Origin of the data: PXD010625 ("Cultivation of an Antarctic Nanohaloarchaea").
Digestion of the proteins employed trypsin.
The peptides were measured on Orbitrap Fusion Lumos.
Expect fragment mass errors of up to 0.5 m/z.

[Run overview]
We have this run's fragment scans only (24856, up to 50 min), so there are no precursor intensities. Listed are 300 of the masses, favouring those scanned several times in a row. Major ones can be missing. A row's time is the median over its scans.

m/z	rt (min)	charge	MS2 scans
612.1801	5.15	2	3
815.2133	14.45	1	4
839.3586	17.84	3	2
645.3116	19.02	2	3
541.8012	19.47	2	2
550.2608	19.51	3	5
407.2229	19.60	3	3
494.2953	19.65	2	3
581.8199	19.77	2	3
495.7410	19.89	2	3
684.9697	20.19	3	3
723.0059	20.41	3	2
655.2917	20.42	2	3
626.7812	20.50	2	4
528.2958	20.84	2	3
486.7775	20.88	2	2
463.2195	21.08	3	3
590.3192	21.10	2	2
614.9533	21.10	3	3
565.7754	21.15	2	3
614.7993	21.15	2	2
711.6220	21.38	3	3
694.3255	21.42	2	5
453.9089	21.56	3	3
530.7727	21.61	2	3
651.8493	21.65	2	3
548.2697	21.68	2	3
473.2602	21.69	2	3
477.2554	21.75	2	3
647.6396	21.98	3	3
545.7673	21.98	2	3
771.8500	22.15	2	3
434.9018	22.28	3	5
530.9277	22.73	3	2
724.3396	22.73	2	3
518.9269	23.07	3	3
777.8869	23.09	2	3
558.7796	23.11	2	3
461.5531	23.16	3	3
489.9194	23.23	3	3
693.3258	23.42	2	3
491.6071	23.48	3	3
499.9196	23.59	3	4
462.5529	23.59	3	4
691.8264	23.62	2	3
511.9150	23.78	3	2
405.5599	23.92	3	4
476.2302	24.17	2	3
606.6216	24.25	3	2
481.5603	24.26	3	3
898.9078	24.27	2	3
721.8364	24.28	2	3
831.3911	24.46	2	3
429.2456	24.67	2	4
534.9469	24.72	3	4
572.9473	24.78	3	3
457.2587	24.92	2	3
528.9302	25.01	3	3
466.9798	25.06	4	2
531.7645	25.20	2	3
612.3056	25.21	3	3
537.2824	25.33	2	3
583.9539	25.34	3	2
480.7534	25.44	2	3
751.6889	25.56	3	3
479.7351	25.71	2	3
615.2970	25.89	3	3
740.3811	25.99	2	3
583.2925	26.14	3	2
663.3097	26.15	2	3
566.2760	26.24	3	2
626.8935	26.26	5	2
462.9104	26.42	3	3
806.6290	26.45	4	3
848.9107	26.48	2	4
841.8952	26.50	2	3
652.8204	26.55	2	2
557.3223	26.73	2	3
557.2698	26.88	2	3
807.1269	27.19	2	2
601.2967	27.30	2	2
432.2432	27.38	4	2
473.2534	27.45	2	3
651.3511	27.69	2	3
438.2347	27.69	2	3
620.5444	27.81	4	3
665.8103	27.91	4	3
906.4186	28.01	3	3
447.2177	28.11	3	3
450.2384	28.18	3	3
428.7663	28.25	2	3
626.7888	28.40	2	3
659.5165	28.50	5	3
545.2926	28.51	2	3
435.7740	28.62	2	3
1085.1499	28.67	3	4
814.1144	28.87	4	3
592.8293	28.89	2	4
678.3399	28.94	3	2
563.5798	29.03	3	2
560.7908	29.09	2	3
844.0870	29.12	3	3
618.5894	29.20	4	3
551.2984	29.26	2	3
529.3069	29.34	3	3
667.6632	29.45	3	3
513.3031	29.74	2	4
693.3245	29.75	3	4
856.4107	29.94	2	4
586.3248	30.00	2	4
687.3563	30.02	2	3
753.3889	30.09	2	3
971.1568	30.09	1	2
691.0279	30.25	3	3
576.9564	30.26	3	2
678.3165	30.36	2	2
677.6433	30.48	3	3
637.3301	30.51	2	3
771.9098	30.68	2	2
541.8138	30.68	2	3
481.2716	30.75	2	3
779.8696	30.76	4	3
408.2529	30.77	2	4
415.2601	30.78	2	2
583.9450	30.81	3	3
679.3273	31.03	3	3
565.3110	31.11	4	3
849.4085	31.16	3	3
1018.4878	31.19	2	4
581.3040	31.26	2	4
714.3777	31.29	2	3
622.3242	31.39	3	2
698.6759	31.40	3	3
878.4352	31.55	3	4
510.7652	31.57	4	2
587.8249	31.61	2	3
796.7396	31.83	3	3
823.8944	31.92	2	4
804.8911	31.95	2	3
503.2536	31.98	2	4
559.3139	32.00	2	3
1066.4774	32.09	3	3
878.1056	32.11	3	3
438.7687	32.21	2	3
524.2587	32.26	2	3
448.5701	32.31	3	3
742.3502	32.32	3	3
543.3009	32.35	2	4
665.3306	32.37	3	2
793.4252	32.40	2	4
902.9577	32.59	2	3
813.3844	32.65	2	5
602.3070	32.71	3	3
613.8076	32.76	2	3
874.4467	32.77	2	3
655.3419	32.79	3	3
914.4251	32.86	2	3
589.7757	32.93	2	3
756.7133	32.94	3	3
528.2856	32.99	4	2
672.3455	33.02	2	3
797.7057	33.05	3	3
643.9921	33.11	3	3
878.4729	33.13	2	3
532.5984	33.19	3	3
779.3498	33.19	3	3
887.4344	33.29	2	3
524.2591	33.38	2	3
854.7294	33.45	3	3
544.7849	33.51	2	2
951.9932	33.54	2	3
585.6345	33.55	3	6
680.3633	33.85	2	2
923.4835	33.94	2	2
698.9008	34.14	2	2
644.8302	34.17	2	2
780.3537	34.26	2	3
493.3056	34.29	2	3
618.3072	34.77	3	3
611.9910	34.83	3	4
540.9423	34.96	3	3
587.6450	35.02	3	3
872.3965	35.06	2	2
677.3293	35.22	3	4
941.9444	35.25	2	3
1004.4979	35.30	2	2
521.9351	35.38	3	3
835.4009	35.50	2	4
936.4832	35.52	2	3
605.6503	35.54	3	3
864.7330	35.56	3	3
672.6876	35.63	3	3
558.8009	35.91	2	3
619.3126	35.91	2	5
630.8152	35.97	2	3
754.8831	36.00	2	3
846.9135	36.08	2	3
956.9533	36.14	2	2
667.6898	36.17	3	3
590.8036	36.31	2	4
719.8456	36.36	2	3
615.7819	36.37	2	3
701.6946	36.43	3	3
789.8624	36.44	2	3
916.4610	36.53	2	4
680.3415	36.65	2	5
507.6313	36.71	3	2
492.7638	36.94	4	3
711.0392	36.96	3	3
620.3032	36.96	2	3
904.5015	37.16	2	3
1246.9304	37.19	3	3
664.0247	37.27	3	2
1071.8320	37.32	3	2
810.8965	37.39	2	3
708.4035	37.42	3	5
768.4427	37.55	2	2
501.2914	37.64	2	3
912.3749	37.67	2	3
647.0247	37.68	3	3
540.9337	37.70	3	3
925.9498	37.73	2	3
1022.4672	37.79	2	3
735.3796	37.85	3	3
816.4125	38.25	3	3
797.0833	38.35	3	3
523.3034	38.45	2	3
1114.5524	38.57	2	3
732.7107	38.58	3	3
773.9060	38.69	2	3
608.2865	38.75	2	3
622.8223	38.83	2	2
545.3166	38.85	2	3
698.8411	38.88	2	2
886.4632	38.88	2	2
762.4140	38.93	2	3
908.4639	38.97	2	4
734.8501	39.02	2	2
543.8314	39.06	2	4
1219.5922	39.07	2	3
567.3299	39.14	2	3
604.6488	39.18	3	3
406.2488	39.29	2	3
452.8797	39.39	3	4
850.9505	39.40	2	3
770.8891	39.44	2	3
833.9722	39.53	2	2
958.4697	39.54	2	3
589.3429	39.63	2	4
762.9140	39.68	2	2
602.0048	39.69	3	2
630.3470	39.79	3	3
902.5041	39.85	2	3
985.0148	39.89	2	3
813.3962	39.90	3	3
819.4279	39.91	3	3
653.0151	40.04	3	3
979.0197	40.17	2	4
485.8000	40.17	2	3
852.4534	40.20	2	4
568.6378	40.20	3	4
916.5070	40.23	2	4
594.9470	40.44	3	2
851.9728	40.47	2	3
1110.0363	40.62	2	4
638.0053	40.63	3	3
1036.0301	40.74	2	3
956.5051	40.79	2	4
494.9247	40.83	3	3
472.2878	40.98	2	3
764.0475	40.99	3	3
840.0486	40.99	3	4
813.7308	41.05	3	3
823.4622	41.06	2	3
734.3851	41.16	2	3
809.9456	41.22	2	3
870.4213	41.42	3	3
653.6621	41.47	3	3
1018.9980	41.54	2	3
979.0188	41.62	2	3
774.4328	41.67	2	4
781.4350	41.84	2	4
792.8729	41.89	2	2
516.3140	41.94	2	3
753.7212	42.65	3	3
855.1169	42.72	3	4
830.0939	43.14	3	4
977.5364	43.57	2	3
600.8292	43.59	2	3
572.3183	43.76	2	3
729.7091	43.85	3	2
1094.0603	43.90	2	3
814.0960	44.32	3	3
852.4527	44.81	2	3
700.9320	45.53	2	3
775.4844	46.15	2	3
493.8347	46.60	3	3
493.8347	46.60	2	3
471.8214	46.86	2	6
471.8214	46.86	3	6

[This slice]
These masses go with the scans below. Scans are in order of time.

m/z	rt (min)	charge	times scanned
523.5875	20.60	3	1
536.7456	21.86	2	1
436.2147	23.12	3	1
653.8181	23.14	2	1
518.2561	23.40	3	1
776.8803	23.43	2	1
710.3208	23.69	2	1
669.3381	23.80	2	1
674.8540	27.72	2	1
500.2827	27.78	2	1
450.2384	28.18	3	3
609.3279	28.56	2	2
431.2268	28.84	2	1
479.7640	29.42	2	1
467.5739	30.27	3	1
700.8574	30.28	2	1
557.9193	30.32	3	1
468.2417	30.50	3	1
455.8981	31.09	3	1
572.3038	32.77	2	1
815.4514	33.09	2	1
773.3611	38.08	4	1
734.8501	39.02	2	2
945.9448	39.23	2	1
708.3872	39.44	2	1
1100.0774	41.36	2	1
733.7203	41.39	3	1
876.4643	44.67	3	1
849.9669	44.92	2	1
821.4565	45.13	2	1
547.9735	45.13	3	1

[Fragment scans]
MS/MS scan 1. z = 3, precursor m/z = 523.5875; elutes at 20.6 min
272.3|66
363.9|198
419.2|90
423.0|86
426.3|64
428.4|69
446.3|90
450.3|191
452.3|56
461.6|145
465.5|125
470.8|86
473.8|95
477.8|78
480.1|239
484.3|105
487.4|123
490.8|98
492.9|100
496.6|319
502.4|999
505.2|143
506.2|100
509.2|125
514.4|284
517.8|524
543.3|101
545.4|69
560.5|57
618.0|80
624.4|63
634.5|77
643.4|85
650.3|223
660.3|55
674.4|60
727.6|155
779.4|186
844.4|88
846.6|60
Best hit: TRKQEM(ox)EEAFQR
Chance of being right: 90%
Labelled peaks: 450.3 y3; 650.3 y5; 779.4 y6; 514.4 b4; 643.4 b5; 560.5 b9²⁺; 423.0 b10³⁺; 517.8 prec-H2O³⁺

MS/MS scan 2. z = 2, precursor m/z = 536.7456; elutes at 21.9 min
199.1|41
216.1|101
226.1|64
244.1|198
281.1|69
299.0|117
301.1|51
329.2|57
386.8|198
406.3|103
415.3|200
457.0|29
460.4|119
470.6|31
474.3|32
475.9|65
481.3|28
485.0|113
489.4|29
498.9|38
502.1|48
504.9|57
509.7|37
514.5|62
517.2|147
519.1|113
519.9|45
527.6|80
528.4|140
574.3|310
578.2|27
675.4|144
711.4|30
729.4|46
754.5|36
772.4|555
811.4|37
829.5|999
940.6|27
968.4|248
Best hit: NEGPTGGPGMR
Chance of being right: 99%
Labelled peaks: 460.4 y4; 517.2 y5; 574.3 y6; 675.4 y7; 772.4 y8; 386.8 y8²⁺; 829.5 y9; 415.3 y9²⁺; 244.1 b2; 301.1 b3; 754.5 y8-H2O; 811.4 y9-H2O; 406.3 y9-H2O²⁺; 940.6 y10-H2O; 226.1 b2-H2O; 481.3 b5-H2O; 216.1 a2; 527.6 prec-H2O²⁺

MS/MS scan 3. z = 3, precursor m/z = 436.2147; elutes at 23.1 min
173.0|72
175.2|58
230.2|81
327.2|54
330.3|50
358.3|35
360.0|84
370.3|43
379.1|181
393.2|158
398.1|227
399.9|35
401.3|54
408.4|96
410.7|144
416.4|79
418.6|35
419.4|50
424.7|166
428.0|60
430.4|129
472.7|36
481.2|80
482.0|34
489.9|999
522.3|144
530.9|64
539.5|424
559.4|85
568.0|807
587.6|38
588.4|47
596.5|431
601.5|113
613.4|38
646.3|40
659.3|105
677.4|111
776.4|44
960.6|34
Best hit: DGGVYRHEFAR
Chance of being right: 99%
Labelled peaks: 175.2 y1; 393.2 y3; 522.3 y4; 659.3 y5; 330.3 y5²⁺; 408.4 y6²⁺; 489.9 y7²⁺; 539.5 y8²⁺; 360.0 y8³⁺; 568.0 y9²⁺; 379.1 y9³⁺; 596.5 y10²⁺; 398.1 y10³⁺; 173.0 b2; 230.2 b3; 960.6 y7-H2O; 430.4 prec-H2O³⁺

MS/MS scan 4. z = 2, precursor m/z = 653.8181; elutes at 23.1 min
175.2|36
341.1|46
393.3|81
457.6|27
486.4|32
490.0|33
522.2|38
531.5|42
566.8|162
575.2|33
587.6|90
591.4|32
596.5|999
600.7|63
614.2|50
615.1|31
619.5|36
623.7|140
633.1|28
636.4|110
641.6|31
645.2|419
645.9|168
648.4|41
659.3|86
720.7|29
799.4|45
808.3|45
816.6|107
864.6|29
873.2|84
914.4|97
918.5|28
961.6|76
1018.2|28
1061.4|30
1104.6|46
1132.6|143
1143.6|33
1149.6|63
Same neutral mass as scan 3, in a different charge state and at about the same time. Recurring here: scan 3's y1, y3, y5, y7²⁺ and y10²⁺.
Best hit: DGGVYRHEFAR
Chance of being right: 99%
Labelled peaks: 175.2 y1; 393.3 y3; 659.3 y5; 490.0 y7²⁺; 596.5 y10²⁺; 648.4 b6; 914.4 b8; 1061.4 b9; 1132.6 b10; 566.8 b10²⁺; 961.6 y7-NH3; 1104.6 a10; 645.2 prec-H2O²⁺

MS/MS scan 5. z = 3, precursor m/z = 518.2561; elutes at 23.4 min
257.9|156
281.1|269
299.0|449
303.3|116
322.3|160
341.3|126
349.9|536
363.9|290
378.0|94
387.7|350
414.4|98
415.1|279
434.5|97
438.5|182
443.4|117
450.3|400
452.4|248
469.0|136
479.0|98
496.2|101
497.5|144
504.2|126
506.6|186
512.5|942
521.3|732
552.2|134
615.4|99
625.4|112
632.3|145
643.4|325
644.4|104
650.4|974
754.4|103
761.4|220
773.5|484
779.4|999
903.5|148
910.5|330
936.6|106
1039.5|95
Compared with scan 1, the neutral mass is about 15.99 Da lighter. Recurring here: scan 1's b5, y3, y5 and y6. Moved by the same mass, divided by the ion's charge: scan 1's b9²⁺ to 552.2.
Best hit: TRKQEMEEAFQR
Chance of being right: 99%
Labelled peaks: 303.3 y2; 450.3 y3; 521.3 y4; 650.4 y5; 779.4 y6; 910.5 y7; 1039.5 y8; 257.9 b4²⁺; 643.4 b5; 322.3 b5²⁺; 387.7 b6²⁺; 903.5 b7; 452.4 b7²⁺; 552.2 b9²⁺; 632.3 y5-H2O; 761.4 y6-H2O; 443.4 b7-H2O²⁺; 615.4 a5; 512.5 prec-H2O³⁺; 644.4 b5 iso1

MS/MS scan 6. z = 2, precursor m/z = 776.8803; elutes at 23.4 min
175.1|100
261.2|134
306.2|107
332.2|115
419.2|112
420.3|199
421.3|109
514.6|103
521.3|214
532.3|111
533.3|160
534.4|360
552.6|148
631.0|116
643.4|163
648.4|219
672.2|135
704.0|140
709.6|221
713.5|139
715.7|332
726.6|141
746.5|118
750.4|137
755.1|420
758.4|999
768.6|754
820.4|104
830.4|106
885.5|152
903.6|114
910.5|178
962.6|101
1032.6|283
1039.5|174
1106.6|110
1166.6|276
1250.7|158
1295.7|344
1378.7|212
The same neutral mass as scan 5, at another charge and at about the same time. The peaks in common include that scan's b5, b7, y4, y7 and y8.
Best hit: TRKQEMEEAFQR
Chance of being right: 99%
Labelled peaks: 175.1 y1; 521.3 y4; 910.5 y7; 1039.5 y8; 1295.7 y10; 648.4 y10²⁺; 726.6 y11²⁺; 643.4 b5; 903.6 b7; 1032.6 b8; 1250.7 b10; 1378.7 b11; 885.5 b7-H2O; 746.5 a6

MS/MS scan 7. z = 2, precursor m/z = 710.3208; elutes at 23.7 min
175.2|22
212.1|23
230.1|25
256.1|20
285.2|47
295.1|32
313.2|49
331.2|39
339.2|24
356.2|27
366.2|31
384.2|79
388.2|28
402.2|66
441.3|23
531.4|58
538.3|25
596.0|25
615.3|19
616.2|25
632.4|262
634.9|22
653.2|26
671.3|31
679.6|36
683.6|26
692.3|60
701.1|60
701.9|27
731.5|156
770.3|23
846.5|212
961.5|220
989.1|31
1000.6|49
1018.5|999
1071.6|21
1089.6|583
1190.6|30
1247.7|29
Best hit: GDGTAGDDVTEQVR
Chance of being right: 99%
Labelled peaks: 175.2 y1; 531.4 y4; 632.4 y5; 731.5 y6; 846.5 y7; 961.5 y8; 1018.5 y9; 1089.6 y10; 1190.6 y11; 596.0 y11²⁺; 1247.7 y12; 230.1 b3; 331.2 b4; 256.1 y2-H2O; 615.3 y5-NH3; 1071.6 y10-H2O; 212.1 b3-H2O; 313.2 b4-H2O; 384.2 b5-H2O; 441.3 b6-H2O; 671.3 b8-H2O; 770.3 b9-H2O

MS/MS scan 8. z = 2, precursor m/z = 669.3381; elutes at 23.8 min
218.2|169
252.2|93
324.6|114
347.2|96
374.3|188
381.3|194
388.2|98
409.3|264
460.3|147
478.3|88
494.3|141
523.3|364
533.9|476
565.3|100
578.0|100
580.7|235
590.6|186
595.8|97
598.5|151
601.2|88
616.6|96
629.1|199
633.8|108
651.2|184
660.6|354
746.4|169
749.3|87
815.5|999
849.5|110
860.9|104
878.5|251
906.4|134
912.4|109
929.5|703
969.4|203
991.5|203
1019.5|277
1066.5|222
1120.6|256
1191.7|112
Best hit: ASLHNPEEIAEK
Chance of being right: 99%
Labelled peaks: 347.2 y3; 460.3 y4; 815.5 y7; 929.5 y8; 1066.5 y9; 533.9 y9²⁺; 590.6 y10²⁺; 633.8 y11²⁺; 409.3 b4; 523.3 b5; 749.3 b7; 878.5 b8; 991.5 b9; 1191.7 b11; 381.3 a4; 660.6 prec-H2O²⁺

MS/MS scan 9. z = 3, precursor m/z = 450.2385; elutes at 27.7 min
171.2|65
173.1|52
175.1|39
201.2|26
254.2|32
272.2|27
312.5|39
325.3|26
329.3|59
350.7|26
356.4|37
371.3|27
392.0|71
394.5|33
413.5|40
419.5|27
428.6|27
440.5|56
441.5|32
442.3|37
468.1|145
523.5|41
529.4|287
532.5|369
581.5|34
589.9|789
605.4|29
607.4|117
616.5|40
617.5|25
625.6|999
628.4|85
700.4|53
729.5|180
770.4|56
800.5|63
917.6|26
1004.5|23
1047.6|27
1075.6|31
Best hit: VADEFYPRPVR
Chance of being right: 99%
Labelled peaks: 175.1 y1; 371.3 y3; 394.5 y6²⁺; 468.1 y7²⁺; 532.5 y8²⁺; 589.9 y9²⁺; 625.6 y10²⁺; 171.2 b2; 1075.6 b9; 607.4 y5-NH3; 770.4 y6-NH3; 529.4 b9-H2O²⁺

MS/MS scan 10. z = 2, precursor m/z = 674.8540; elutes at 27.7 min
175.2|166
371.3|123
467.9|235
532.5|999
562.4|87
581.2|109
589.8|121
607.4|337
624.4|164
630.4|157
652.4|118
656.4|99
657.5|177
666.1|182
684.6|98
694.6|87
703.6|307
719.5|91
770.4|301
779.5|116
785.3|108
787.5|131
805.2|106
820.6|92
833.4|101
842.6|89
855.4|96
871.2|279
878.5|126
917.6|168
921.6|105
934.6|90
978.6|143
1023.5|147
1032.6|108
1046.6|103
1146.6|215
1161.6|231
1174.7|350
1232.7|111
Same neutral mass as scan 9, in a different charge state and at about the same time. Recurring here: that scan's y1, y3, y7²⁺ and y8²⁺.
Best hit: VADEFYPRPVR
Chance of being right: 99%
Labelled peaks: 175.2 y1; 371.3 y3; 624.4 y5; 787.5 y6; 934.6 y7; 467.9 y7²⁺; 532.5 y8²⁺; 562.4 b5; 978.6 b8; 1174.7 b10; 607.4 y5-NH3; 770.4 y6-NH3; 917.6 y7-NH3; 1046.6 y8-NH3; 1161.6 y9-NH3; 1232.7 y10-NH3; 1146.6 a10; 666.1 prec-H2O²⁺

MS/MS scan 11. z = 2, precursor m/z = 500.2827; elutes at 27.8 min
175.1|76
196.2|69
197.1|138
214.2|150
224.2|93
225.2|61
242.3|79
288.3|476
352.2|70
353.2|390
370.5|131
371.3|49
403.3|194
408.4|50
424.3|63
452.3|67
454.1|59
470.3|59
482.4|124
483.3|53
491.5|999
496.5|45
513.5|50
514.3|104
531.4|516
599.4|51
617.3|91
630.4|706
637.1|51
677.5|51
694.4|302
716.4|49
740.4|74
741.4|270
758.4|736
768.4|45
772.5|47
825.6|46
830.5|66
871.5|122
Best hit: QLQVQDLR
Chance of being right: 99%
Labelled peaks: 175.1 y1; 288.3 y2; 403.3 y3; 531.4 y4; 630.4 y5; 758.4 y6; 871.5 y7; 242.3 b2; 825.6 b7; 514.3 y4-NH3; 740.4 y6-H2O; 741.4 y6-NH3; 224.2 b2-H2O; 352.2 b3-H2O; 353.2 b3-NH3; 452.3 b4-NH3; 694.4 b6-H2O; 214.2 a2; 491.5 prec-H2O²⁺

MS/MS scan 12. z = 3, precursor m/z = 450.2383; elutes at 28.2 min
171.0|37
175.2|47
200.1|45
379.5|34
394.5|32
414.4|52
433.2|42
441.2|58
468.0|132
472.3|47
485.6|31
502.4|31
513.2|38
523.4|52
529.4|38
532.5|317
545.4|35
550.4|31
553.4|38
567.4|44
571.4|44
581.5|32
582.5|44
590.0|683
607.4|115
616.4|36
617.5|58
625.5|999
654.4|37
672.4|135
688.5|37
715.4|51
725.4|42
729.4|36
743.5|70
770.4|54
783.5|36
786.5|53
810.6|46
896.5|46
Same neutral mass as scan 10, in a different charge state and at about the same time. Recurring here: scan 10's y1, y7²⁺ and y8²⁺.
Best hit: VADEFYPRPVR
Chance of being right: 99%
Labelled peaks: 175.2 y1; 394.5 y6²⁺; 468.0 y7²⁺; 532.5 y8²⁺; 590.0 y9²⁺; 625.5 y10²⁺; 171.0 b2; 725.4 b6; 607.4 y5-NH3

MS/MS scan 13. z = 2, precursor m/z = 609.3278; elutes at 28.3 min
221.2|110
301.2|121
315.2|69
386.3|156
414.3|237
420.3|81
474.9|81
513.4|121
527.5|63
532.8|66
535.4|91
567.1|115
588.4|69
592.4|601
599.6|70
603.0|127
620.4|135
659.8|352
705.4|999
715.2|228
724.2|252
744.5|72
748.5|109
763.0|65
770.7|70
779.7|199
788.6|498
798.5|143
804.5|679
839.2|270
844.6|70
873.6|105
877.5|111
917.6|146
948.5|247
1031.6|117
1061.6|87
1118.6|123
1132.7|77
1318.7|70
Best hit: VSNLVLGDSTGR
Chance of being right: 99%
Labelled peaks: 420.3 y4; 535.4 y5; 592.4 y6; 705.4 y7; 804.5 y8; 917.6 y9; 1031.6 y10; 1118.6 y11; 301.2 b3; 414.3 b4; 513.4 b5; 798.5 b8; 315.2 y3-H2O; 386.3 a4

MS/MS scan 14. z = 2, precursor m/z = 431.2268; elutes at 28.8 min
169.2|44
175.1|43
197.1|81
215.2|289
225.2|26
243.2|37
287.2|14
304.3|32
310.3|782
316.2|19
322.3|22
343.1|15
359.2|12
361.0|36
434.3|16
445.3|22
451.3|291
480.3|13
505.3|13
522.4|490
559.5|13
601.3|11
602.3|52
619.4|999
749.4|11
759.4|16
Best hit: ELPAFER
Chance of being right: 95%
Labelled peaks: 175.1 y1; 304.3 y2; 451.3 y3; 522.4 y4; 619.4 y5; 310.3 y5²⁺; 243.2 b2; 601.3 y5-H2O; 602.3 y5-NH3; 225.2 b2-H2O; 322.3 b3-H2O; 215.2 a2

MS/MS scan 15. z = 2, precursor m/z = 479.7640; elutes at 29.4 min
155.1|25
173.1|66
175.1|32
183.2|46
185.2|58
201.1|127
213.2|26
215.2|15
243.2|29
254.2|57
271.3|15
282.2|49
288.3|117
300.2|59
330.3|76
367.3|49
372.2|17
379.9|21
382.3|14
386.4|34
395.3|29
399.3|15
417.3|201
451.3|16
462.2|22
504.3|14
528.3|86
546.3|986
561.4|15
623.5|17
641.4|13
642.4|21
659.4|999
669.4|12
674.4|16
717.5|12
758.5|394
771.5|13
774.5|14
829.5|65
Best hit: EAVIEELR
Chance of being right: 99%
Labelled peaks: 175.1 y1; 288.3 y2; 417.3 y3; 546.3 y4; 659.4 y5; 330.3 y5²⁺; 758.5 y6; 379.9 y6²⁺; 829.5 y7; 201.1 b2; 300.2 b3; 528.3 y4-H2O; 642.4 y5-NH3; 183.2 b2-H2O; 282.2 b3-H2O; 395.3 b4-H2O; 173.1 a2

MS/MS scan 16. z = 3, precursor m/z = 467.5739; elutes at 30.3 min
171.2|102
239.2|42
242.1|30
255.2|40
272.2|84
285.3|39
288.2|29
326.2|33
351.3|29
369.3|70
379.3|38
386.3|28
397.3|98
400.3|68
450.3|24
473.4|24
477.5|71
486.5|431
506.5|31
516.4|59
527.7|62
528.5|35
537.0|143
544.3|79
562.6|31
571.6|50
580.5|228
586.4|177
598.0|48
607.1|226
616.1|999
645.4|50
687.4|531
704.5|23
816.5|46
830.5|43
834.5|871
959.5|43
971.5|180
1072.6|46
Best hit: GLASTHFTWQPR
Chance of being right: 99%
Labelled peaks: 272.2 y2; 400.3 y3; 586.4 y4; 687.4 y5; 834.5 y6; 971.5 y7; 486.5 y7²⁺; 1072.6 y8; 537.0 y8²⁺; 580.5 y9²⁺; 616.1 y10²⁺; 171.2 b2; 242.1 b3; 255.2 y2-NH3; 816.5 y6-H2O; 607.1 y10-H2O²⁺

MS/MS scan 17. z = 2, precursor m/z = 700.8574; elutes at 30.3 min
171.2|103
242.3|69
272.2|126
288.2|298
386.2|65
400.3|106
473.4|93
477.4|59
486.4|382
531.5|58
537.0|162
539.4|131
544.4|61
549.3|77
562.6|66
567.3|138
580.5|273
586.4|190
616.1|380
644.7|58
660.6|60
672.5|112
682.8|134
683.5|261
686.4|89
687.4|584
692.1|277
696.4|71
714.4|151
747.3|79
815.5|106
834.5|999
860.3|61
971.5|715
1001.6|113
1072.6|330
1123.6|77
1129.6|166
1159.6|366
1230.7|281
Same neutral mass as scan 16, in a different charge state and at about the same time. Recurring here: scan 16's y5, y6, y7, y7²⁺, y8, y8²⁺, y9²⁺ and y10²⁺.
Best hit: GLASTHFTWQPR
Chance of being right: 99%
Labelled peaks: 272.2 y2; 400.3 y3; 586.4 y4; 687.4 y5; 834.5 y6; 971.5 y7; 486.4 y7²⁺; 1072.6 y8; 537.0 y8²⁺; 1159.6 y9; 580.5 y9²⁺; 1230.7 y10; 616.1 y10²⁺; 672.5 y11²⁺; 171.2 b2; 242.3 b3; 567.3 b6; 714.4 b7; 815.5 b8; 1001.6 b9; 1129.6 b10; 477.4 y7-H2O²⁺; 549.3 b6-H2O; 696.4 b7-H2O; 539.4 a6; 686.4 a7; 692.1 prec-H2O²⁺

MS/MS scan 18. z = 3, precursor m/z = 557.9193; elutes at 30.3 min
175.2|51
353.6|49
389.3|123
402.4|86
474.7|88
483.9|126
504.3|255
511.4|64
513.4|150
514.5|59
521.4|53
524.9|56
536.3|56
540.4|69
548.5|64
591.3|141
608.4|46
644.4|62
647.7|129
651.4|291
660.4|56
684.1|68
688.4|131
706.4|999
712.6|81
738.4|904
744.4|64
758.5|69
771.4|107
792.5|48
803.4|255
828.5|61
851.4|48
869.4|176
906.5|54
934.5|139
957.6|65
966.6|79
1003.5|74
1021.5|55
Best hit: AREYADPMSFDVDR
Chance of being right: 99%
Labelled peaks: 175.2 y1; 389.3 y3; 504.3 y4; 651.4 y5; 738.4 y6; 869.4 y7; 966.6 y8; 483.9 y8²⁺; 591.3 b5; 706.4 b6; 803.4 b7; 402.4 b7²⁺; 934.5 b8; 1021.5 b9; 511.4 b9²⁺; 851.4 y7-H2O; 474.7 y8-H2O²⁺; 688.4 b6-H2O; 1003.5 b9-H2O

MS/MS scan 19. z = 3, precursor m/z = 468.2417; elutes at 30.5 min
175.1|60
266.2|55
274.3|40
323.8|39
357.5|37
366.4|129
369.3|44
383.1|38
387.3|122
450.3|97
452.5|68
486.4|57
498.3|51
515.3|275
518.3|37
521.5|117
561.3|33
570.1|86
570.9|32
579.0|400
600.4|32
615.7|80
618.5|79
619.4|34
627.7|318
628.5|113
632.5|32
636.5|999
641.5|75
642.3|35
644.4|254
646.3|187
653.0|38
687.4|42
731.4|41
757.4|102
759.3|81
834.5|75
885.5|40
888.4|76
Best hit: MDDRQIEQLVR
Chance of being right: 99%
Labelled peaks: 175.1 y1; 274.3 y2; 387.3 y3; 515.3 y4; 644.4 y5; 757.4 y6; 885.5 y7; 521.5 y8²⁺; 579.0 y9²⁺; 636.5 y10²⁺; 518.3 b4; 646.3 b5; 323.8 b5²⁺; 759.3 b6; 888.4 b7; 369.3 y3-H2O; 498.3 y4-NH3

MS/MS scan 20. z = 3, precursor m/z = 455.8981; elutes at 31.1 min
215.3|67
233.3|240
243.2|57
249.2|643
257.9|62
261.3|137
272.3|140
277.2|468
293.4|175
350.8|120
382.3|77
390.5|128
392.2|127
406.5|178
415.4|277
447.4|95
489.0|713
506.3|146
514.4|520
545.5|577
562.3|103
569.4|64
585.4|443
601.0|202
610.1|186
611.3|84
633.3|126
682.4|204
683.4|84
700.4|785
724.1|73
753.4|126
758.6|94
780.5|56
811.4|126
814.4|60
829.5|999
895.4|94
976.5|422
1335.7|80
Best hit: FELFEDAGGKPR
Chance of being right: 99%
Labelled peaks: 272.3 y2; 514.4 y5; 257.9 y5²⁺; 585.4 y6; 293.4 y6²⁺; 700.4 y7; 350.8 y7²⁺; 829.5 y8; 415.4 y8²⁺; 976.5 y9; 489.0 y9²⁺; 545.5 y10²⁺; 610.1 y11²⁺; 277.2 b2; 682.4 y7-H2O; 811.4 y8-H2O; 406.5 y8-H2O²⁺; 601.0 y11-H2O²⁺; 249.2 a2; 753.4 a6; 683.4 y7-H2O iso1

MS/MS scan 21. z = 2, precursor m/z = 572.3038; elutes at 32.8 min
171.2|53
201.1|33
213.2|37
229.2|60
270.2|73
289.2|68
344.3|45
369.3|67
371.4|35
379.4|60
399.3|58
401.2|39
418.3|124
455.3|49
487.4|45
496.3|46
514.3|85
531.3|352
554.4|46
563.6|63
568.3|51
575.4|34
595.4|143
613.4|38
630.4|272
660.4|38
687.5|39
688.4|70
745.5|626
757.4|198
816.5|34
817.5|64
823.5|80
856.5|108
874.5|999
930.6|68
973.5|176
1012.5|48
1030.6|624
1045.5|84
Best hit: LGVEDVLENR
Chance of being right: 99%
Labelled peaks: 289.2 y2; 418.3 y3; 531.3 y4; 630.4 y5; 745.5 y6; 874.5 y7; 973.5 y8; 487.4 y8²⁺; 1030.6 y9; 171.2 b2; 270.2 b3; 399.3 b4; 514.3 b5; 401.2 y3-NH3; 856.5 y7-H2O; 1012.5 y9-H2O; 496.3 b5-H2O; 595.4 b6-H2O; 371.4 a4

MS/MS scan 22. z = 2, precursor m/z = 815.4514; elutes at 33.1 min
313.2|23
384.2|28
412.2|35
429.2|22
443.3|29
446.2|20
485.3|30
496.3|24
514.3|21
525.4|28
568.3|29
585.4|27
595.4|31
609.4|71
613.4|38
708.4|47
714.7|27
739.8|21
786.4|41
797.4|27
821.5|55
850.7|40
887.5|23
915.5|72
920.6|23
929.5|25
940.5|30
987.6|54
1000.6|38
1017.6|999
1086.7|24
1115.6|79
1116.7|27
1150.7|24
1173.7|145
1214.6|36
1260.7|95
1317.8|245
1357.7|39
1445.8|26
Best hit: LAQGSGVPVLVYSSPR
Chance of being right: 99%
Labelled peaks: 446.2 y4; 609.4 y5; 708.4 y6; 821.5 y7; 920.6 y8; 1017.6 y9; 1173.7 y11; 1260.7 y12; 1317.8 y13; 1445.8 y14; 313.2 b3; 514.3 b6; 613.4 b7; 1000.6 y9-NH3; 496.3 b6-H2O; 595.4 b7-H2O; 585.4 a7

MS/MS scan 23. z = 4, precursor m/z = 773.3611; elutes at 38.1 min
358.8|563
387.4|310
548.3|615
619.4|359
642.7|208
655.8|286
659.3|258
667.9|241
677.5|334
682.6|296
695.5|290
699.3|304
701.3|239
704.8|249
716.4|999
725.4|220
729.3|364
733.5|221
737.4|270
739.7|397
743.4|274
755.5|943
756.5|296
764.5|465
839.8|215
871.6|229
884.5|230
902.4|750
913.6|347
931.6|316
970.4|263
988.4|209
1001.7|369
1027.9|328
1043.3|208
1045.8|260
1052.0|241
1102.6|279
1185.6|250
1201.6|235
Best hit: GTTAGDDVATVTASFEHDLSNVEGPAGTTNR
Chance of being right: 90%
Labelled peaks: 548.3 y5; 619.4 y6; 716.4 y7; 358.8 y7²⁺; 387.4 y8²⁺; 902.4 y9; 1052.0 y20²⁺; 1045.8 b21²⁺; 884.5 y9-H2O; 1185.6 y12-NH3; 1043.3 y20-H2O²⁺; 970.4 b11-H2O; 699.3 b8-H2O or y7-NH3; 988.4 b11 or b20²⁺; 1001.7 y19²⁺ or y10

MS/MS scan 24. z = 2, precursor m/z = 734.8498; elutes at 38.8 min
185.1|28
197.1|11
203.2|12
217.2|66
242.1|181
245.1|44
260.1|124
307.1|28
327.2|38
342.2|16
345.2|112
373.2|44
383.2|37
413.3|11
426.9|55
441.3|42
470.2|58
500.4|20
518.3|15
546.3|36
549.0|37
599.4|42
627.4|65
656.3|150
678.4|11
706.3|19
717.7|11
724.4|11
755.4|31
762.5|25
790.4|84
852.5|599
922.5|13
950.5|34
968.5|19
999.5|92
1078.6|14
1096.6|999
Best hit: DSGIPFPVWYC(cam)K
Chance of being right: 99%
Labelled peaks: 307.1 y2; 656.3 y4; 755.4 y5; 852.5 y6; 426.9 y6²⁺; 1096.6 y8; 549.0 y8²⁺; 260.1 b3; 373.2 b4; 185.1 b2-H2O; 242.1 b3-H2O; 599.4 b6-H2O; 345.2 a4; 999.5 y7 or b9

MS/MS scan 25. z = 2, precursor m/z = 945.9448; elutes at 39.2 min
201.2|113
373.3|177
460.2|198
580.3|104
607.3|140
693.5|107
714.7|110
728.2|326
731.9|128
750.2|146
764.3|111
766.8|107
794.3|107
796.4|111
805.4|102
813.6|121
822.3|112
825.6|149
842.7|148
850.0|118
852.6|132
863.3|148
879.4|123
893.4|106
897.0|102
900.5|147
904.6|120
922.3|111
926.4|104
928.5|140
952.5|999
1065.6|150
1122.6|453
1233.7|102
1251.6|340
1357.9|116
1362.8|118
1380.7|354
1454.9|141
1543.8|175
Best hit: EAFYEEGLPTFFSPEK
Chance of being right: 99%
Labelled peaks: 373.3 y3; 460.2 y4; 607.3 y5; 952.5 y8; 1065.6 y9; 1122.6 y10; 1251.6 y11; 1380.7 y12; 1543.8 y13; 201.2 b2; 1233.7 y11-H2O

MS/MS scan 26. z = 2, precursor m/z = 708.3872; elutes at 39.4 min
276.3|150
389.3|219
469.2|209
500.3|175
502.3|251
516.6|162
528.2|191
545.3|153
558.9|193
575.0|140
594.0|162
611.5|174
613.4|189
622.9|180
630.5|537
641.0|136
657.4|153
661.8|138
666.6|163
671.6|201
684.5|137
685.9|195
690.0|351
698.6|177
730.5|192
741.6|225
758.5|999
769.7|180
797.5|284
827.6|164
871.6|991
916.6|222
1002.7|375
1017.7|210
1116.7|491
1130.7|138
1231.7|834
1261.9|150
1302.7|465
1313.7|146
Best hit: IADNMLQQLLTR
Chance of being right: 85%
Not ruled out: IADNMLQQILTR, 10%
These differ only by I and L, which have the same mass.
Labelled peaks, taking the likeliest candidate: 276.3 y2; 389.3 y3; 502.3 y4; 630.5 y5; 758.5 y6; 871.6 y7; 1002.7 y8; 1116.7 y9; 558.9 y9²⁺; 1231.7 y10; 1302.7 y11; 545.3 b5; 613.4 y5-NH3; 741.6 y6-NH3; 528.2 b5-NH3

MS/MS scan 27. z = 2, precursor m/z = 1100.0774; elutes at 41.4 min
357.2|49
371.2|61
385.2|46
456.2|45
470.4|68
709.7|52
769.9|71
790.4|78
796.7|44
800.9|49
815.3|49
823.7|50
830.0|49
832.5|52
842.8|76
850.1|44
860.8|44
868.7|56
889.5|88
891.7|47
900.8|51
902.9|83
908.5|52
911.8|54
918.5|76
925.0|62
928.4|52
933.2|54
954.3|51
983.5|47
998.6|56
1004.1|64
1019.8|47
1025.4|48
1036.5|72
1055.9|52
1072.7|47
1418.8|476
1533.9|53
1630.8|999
Best hit: VVADALPDPATLFVSNSMPVR
Chance of being right: 90%
Labelled peaks: 371.2 y3; 790.4 y7; 889.5 y8; 1036.5 y9; 1418.8 y13; 1533.9 y14; 1630.8 y15; 385.2 b4; 456.2 b5; 357.2 a4

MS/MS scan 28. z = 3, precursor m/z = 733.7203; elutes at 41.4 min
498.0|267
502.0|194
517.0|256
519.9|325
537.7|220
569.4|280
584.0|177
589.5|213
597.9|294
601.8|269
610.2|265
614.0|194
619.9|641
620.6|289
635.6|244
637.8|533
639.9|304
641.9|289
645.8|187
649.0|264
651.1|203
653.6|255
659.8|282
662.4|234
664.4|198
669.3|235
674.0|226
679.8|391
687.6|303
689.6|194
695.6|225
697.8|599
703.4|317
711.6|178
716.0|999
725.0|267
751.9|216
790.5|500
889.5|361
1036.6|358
The same neutral mass as scan 27, at another charge and at about the same time. The peaks in common include that scan's y7, y8 and y9.
Best hit: VVADALPDPATLFVSNSMPVR
Chance of being right: 90%
Labelled peaks: 589.5 y5; 703.4 y6; 790.5 y7; 889.5 y8; 1036.6 y9; 569.4 b6; 517.0 b11-H2O²⁺

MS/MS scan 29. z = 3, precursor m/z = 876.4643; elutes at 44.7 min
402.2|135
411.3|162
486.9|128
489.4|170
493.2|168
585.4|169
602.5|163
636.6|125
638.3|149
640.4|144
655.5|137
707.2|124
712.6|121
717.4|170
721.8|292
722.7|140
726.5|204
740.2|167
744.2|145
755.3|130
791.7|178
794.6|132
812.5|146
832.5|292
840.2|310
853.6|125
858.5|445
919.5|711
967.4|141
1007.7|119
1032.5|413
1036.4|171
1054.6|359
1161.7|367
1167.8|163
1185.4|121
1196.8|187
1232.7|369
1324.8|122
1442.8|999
Best hit: IESLAAGDTLTIPLAELSDDLSGGIR
Chance of being right: 90%
Labelled peaks: 402.2 y4; 489.4 y5; 602.5 y6; 717.4 y7; 832.5 y8; 919.5 y9; 1032.5 y10; 1161.7 y11; 1232.7 y12; 1442.8 y14; 721.8 y14²⁺; 585.4 b6; 858.5 b9; 1054.6 b11-H2O; 1167.8 b12-H2O

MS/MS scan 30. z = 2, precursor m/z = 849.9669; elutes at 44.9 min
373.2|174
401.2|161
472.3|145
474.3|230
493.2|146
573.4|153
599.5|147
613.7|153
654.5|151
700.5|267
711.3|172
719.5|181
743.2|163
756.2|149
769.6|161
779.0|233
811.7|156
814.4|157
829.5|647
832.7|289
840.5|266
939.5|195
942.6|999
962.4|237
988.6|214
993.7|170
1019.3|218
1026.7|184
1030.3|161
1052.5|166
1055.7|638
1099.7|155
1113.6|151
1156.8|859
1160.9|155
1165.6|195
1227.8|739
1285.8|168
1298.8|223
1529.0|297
Best hit: VADDAATLLELLE(cam)LR
Chance of being right: 70%
Labelled peaks: 474.3 y3; 700.5 y5; 829.5 y6; 942.6 y7; 1055.7 y8; 1156.8 y9; 1227.8 y10; 1298.8 y11; 1529.0 y13; 401.2 b4; 472.3 b5; 373.2 a4

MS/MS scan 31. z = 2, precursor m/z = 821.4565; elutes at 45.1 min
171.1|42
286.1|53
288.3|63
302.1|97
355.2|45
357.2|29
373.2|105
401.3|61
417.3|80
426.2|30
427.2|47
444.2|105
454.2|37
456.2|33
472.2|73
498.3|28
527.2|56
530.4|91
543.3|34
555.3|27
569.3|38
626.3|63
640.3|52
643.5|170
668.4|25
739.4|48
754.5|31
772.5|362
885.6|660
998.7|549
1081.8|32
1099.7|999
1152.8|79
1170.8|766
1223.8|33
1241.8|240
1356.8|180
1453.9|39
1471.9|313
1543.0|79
Best hit: VADDAATLLELLELR
Chance of being right: 99%
Labelled peaks: 288.3 y2; 417.3 y3; 530.4 y4; 643.5 y5; 772.5 y6; 885.6 y7; 998.7 y8; 1099.7 y9; 1170.8 y10; 1241.8 y11; 1356.8 y12; 1471.9 y13; 1543.0 y14; 171.1 b2; 286.1 b3; 401.3 b4; 472.2 b5; 543.3 b6; 754.5 y6-H2O; 1081.8 y9-H2O; 1152.8 y10-H2O; 1223.8 y11-H2O; 1453.9 y13-H2O; 454.2 b5-H2O; 626.3 b7-H2O; 739.4 b8-H2O; 373.2 a4; 444.2 a5

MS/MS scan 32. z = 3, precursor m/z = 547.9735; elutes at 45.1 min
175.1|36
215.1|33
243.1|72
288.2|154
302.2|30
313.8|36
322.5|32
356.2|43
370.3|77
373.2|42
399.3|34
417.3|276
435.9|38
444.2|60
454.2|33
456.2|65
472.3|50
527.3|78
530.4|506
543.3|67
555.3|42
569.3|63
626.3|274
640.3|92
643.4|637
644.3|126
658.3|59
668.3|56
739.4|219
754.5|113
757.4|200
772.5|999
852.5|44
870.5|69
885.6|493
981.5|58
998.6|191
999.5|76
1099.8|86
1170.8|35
Same neutral mass as scan 31, at another charge and at about the same time. Shared peaks include scan 31's y3, y4, y5, y6, y7, y8, y9 and y10.
Best hit: VADDAATLLELLELR
Chance of being right: 99%
Labelled peaks: 175.1 y1; 288.2 y2; 417.3 y3; 530.4 y4; 643.4 y5; 772.5 y6; 885.6 y7; 998.6 y8; 1099.8 y9; 1170.8 y10; 472.3 b5; 543.3 b6; 757.4 b8; 870.5 b9; 435.9 b9²⁺; 399.3 y3-H2O; 754.5 y6-H2O; 454.2 b5-H2O; 626.3 b7-H2O; 739.4 b8-H2O; 370.3 b8-H2O²⁺; 852.5 b9-H2O; 373.2 a4; 444.2 a5

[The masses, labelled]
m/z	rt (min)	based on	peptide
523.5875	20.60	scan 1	TRKQEM(ox)EEAFQR
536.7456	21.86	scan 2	NEGPTGGPGMR
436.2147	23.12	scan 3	DGGVYRHEFAR
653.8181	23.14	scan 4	DGGVYRHEFAR
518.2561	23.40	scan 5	TRKQEMEEAFQR
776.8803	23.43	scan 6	TRKQEMEEAFQR
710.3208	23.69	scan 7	GDGTAGDDVTEQVR
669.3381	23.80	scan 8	ASLHNPEEIAEK
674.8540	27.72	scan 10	VADEFYPRPVR
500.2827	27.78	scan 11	QLQVQDLR
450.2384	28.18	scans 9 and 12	VADEFYPRPVR
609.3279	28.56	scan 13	VSNLVLGDSTGR
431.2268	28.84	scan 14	ELPAFER
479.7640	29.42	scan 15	EAVIEELR
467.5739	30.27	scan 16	GLASTHFTWQPR
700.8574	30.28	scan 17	GLASTHFTWQPR
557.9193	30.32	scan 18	AREYADPMSFDVDR
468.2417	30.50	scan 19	MDDRQIEQLVR
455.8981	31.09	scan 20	FELFEDAGGKPR
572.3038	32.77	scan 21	LGVEDVLENR
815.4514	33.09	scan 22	LAQGSGVPVLVYSSPR
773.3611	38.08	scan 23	GTTAGDDVATVTASFEHDLSNVEGPAGTTNR
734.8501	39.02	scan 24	DSGIPFPVWYC(cam)K
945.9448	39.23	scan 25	EAFYEEGLPTFFSPEK
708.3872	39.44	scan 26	IADNMLQQLLTR
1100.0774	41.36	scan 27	VVADALPDPATLFVSNSMPVR
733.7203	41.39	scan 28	VVADALPDPATLFVSNSMPVR
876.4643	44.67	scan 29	IESLAAGDTLTIPLAELSDDLSGGIR
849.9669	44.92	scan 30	VADDAATLLELLE(cam)LR (uncertain)
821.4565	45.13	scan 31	VADDAATLLELLELR
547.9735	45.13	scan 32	VADDAATLLELLELR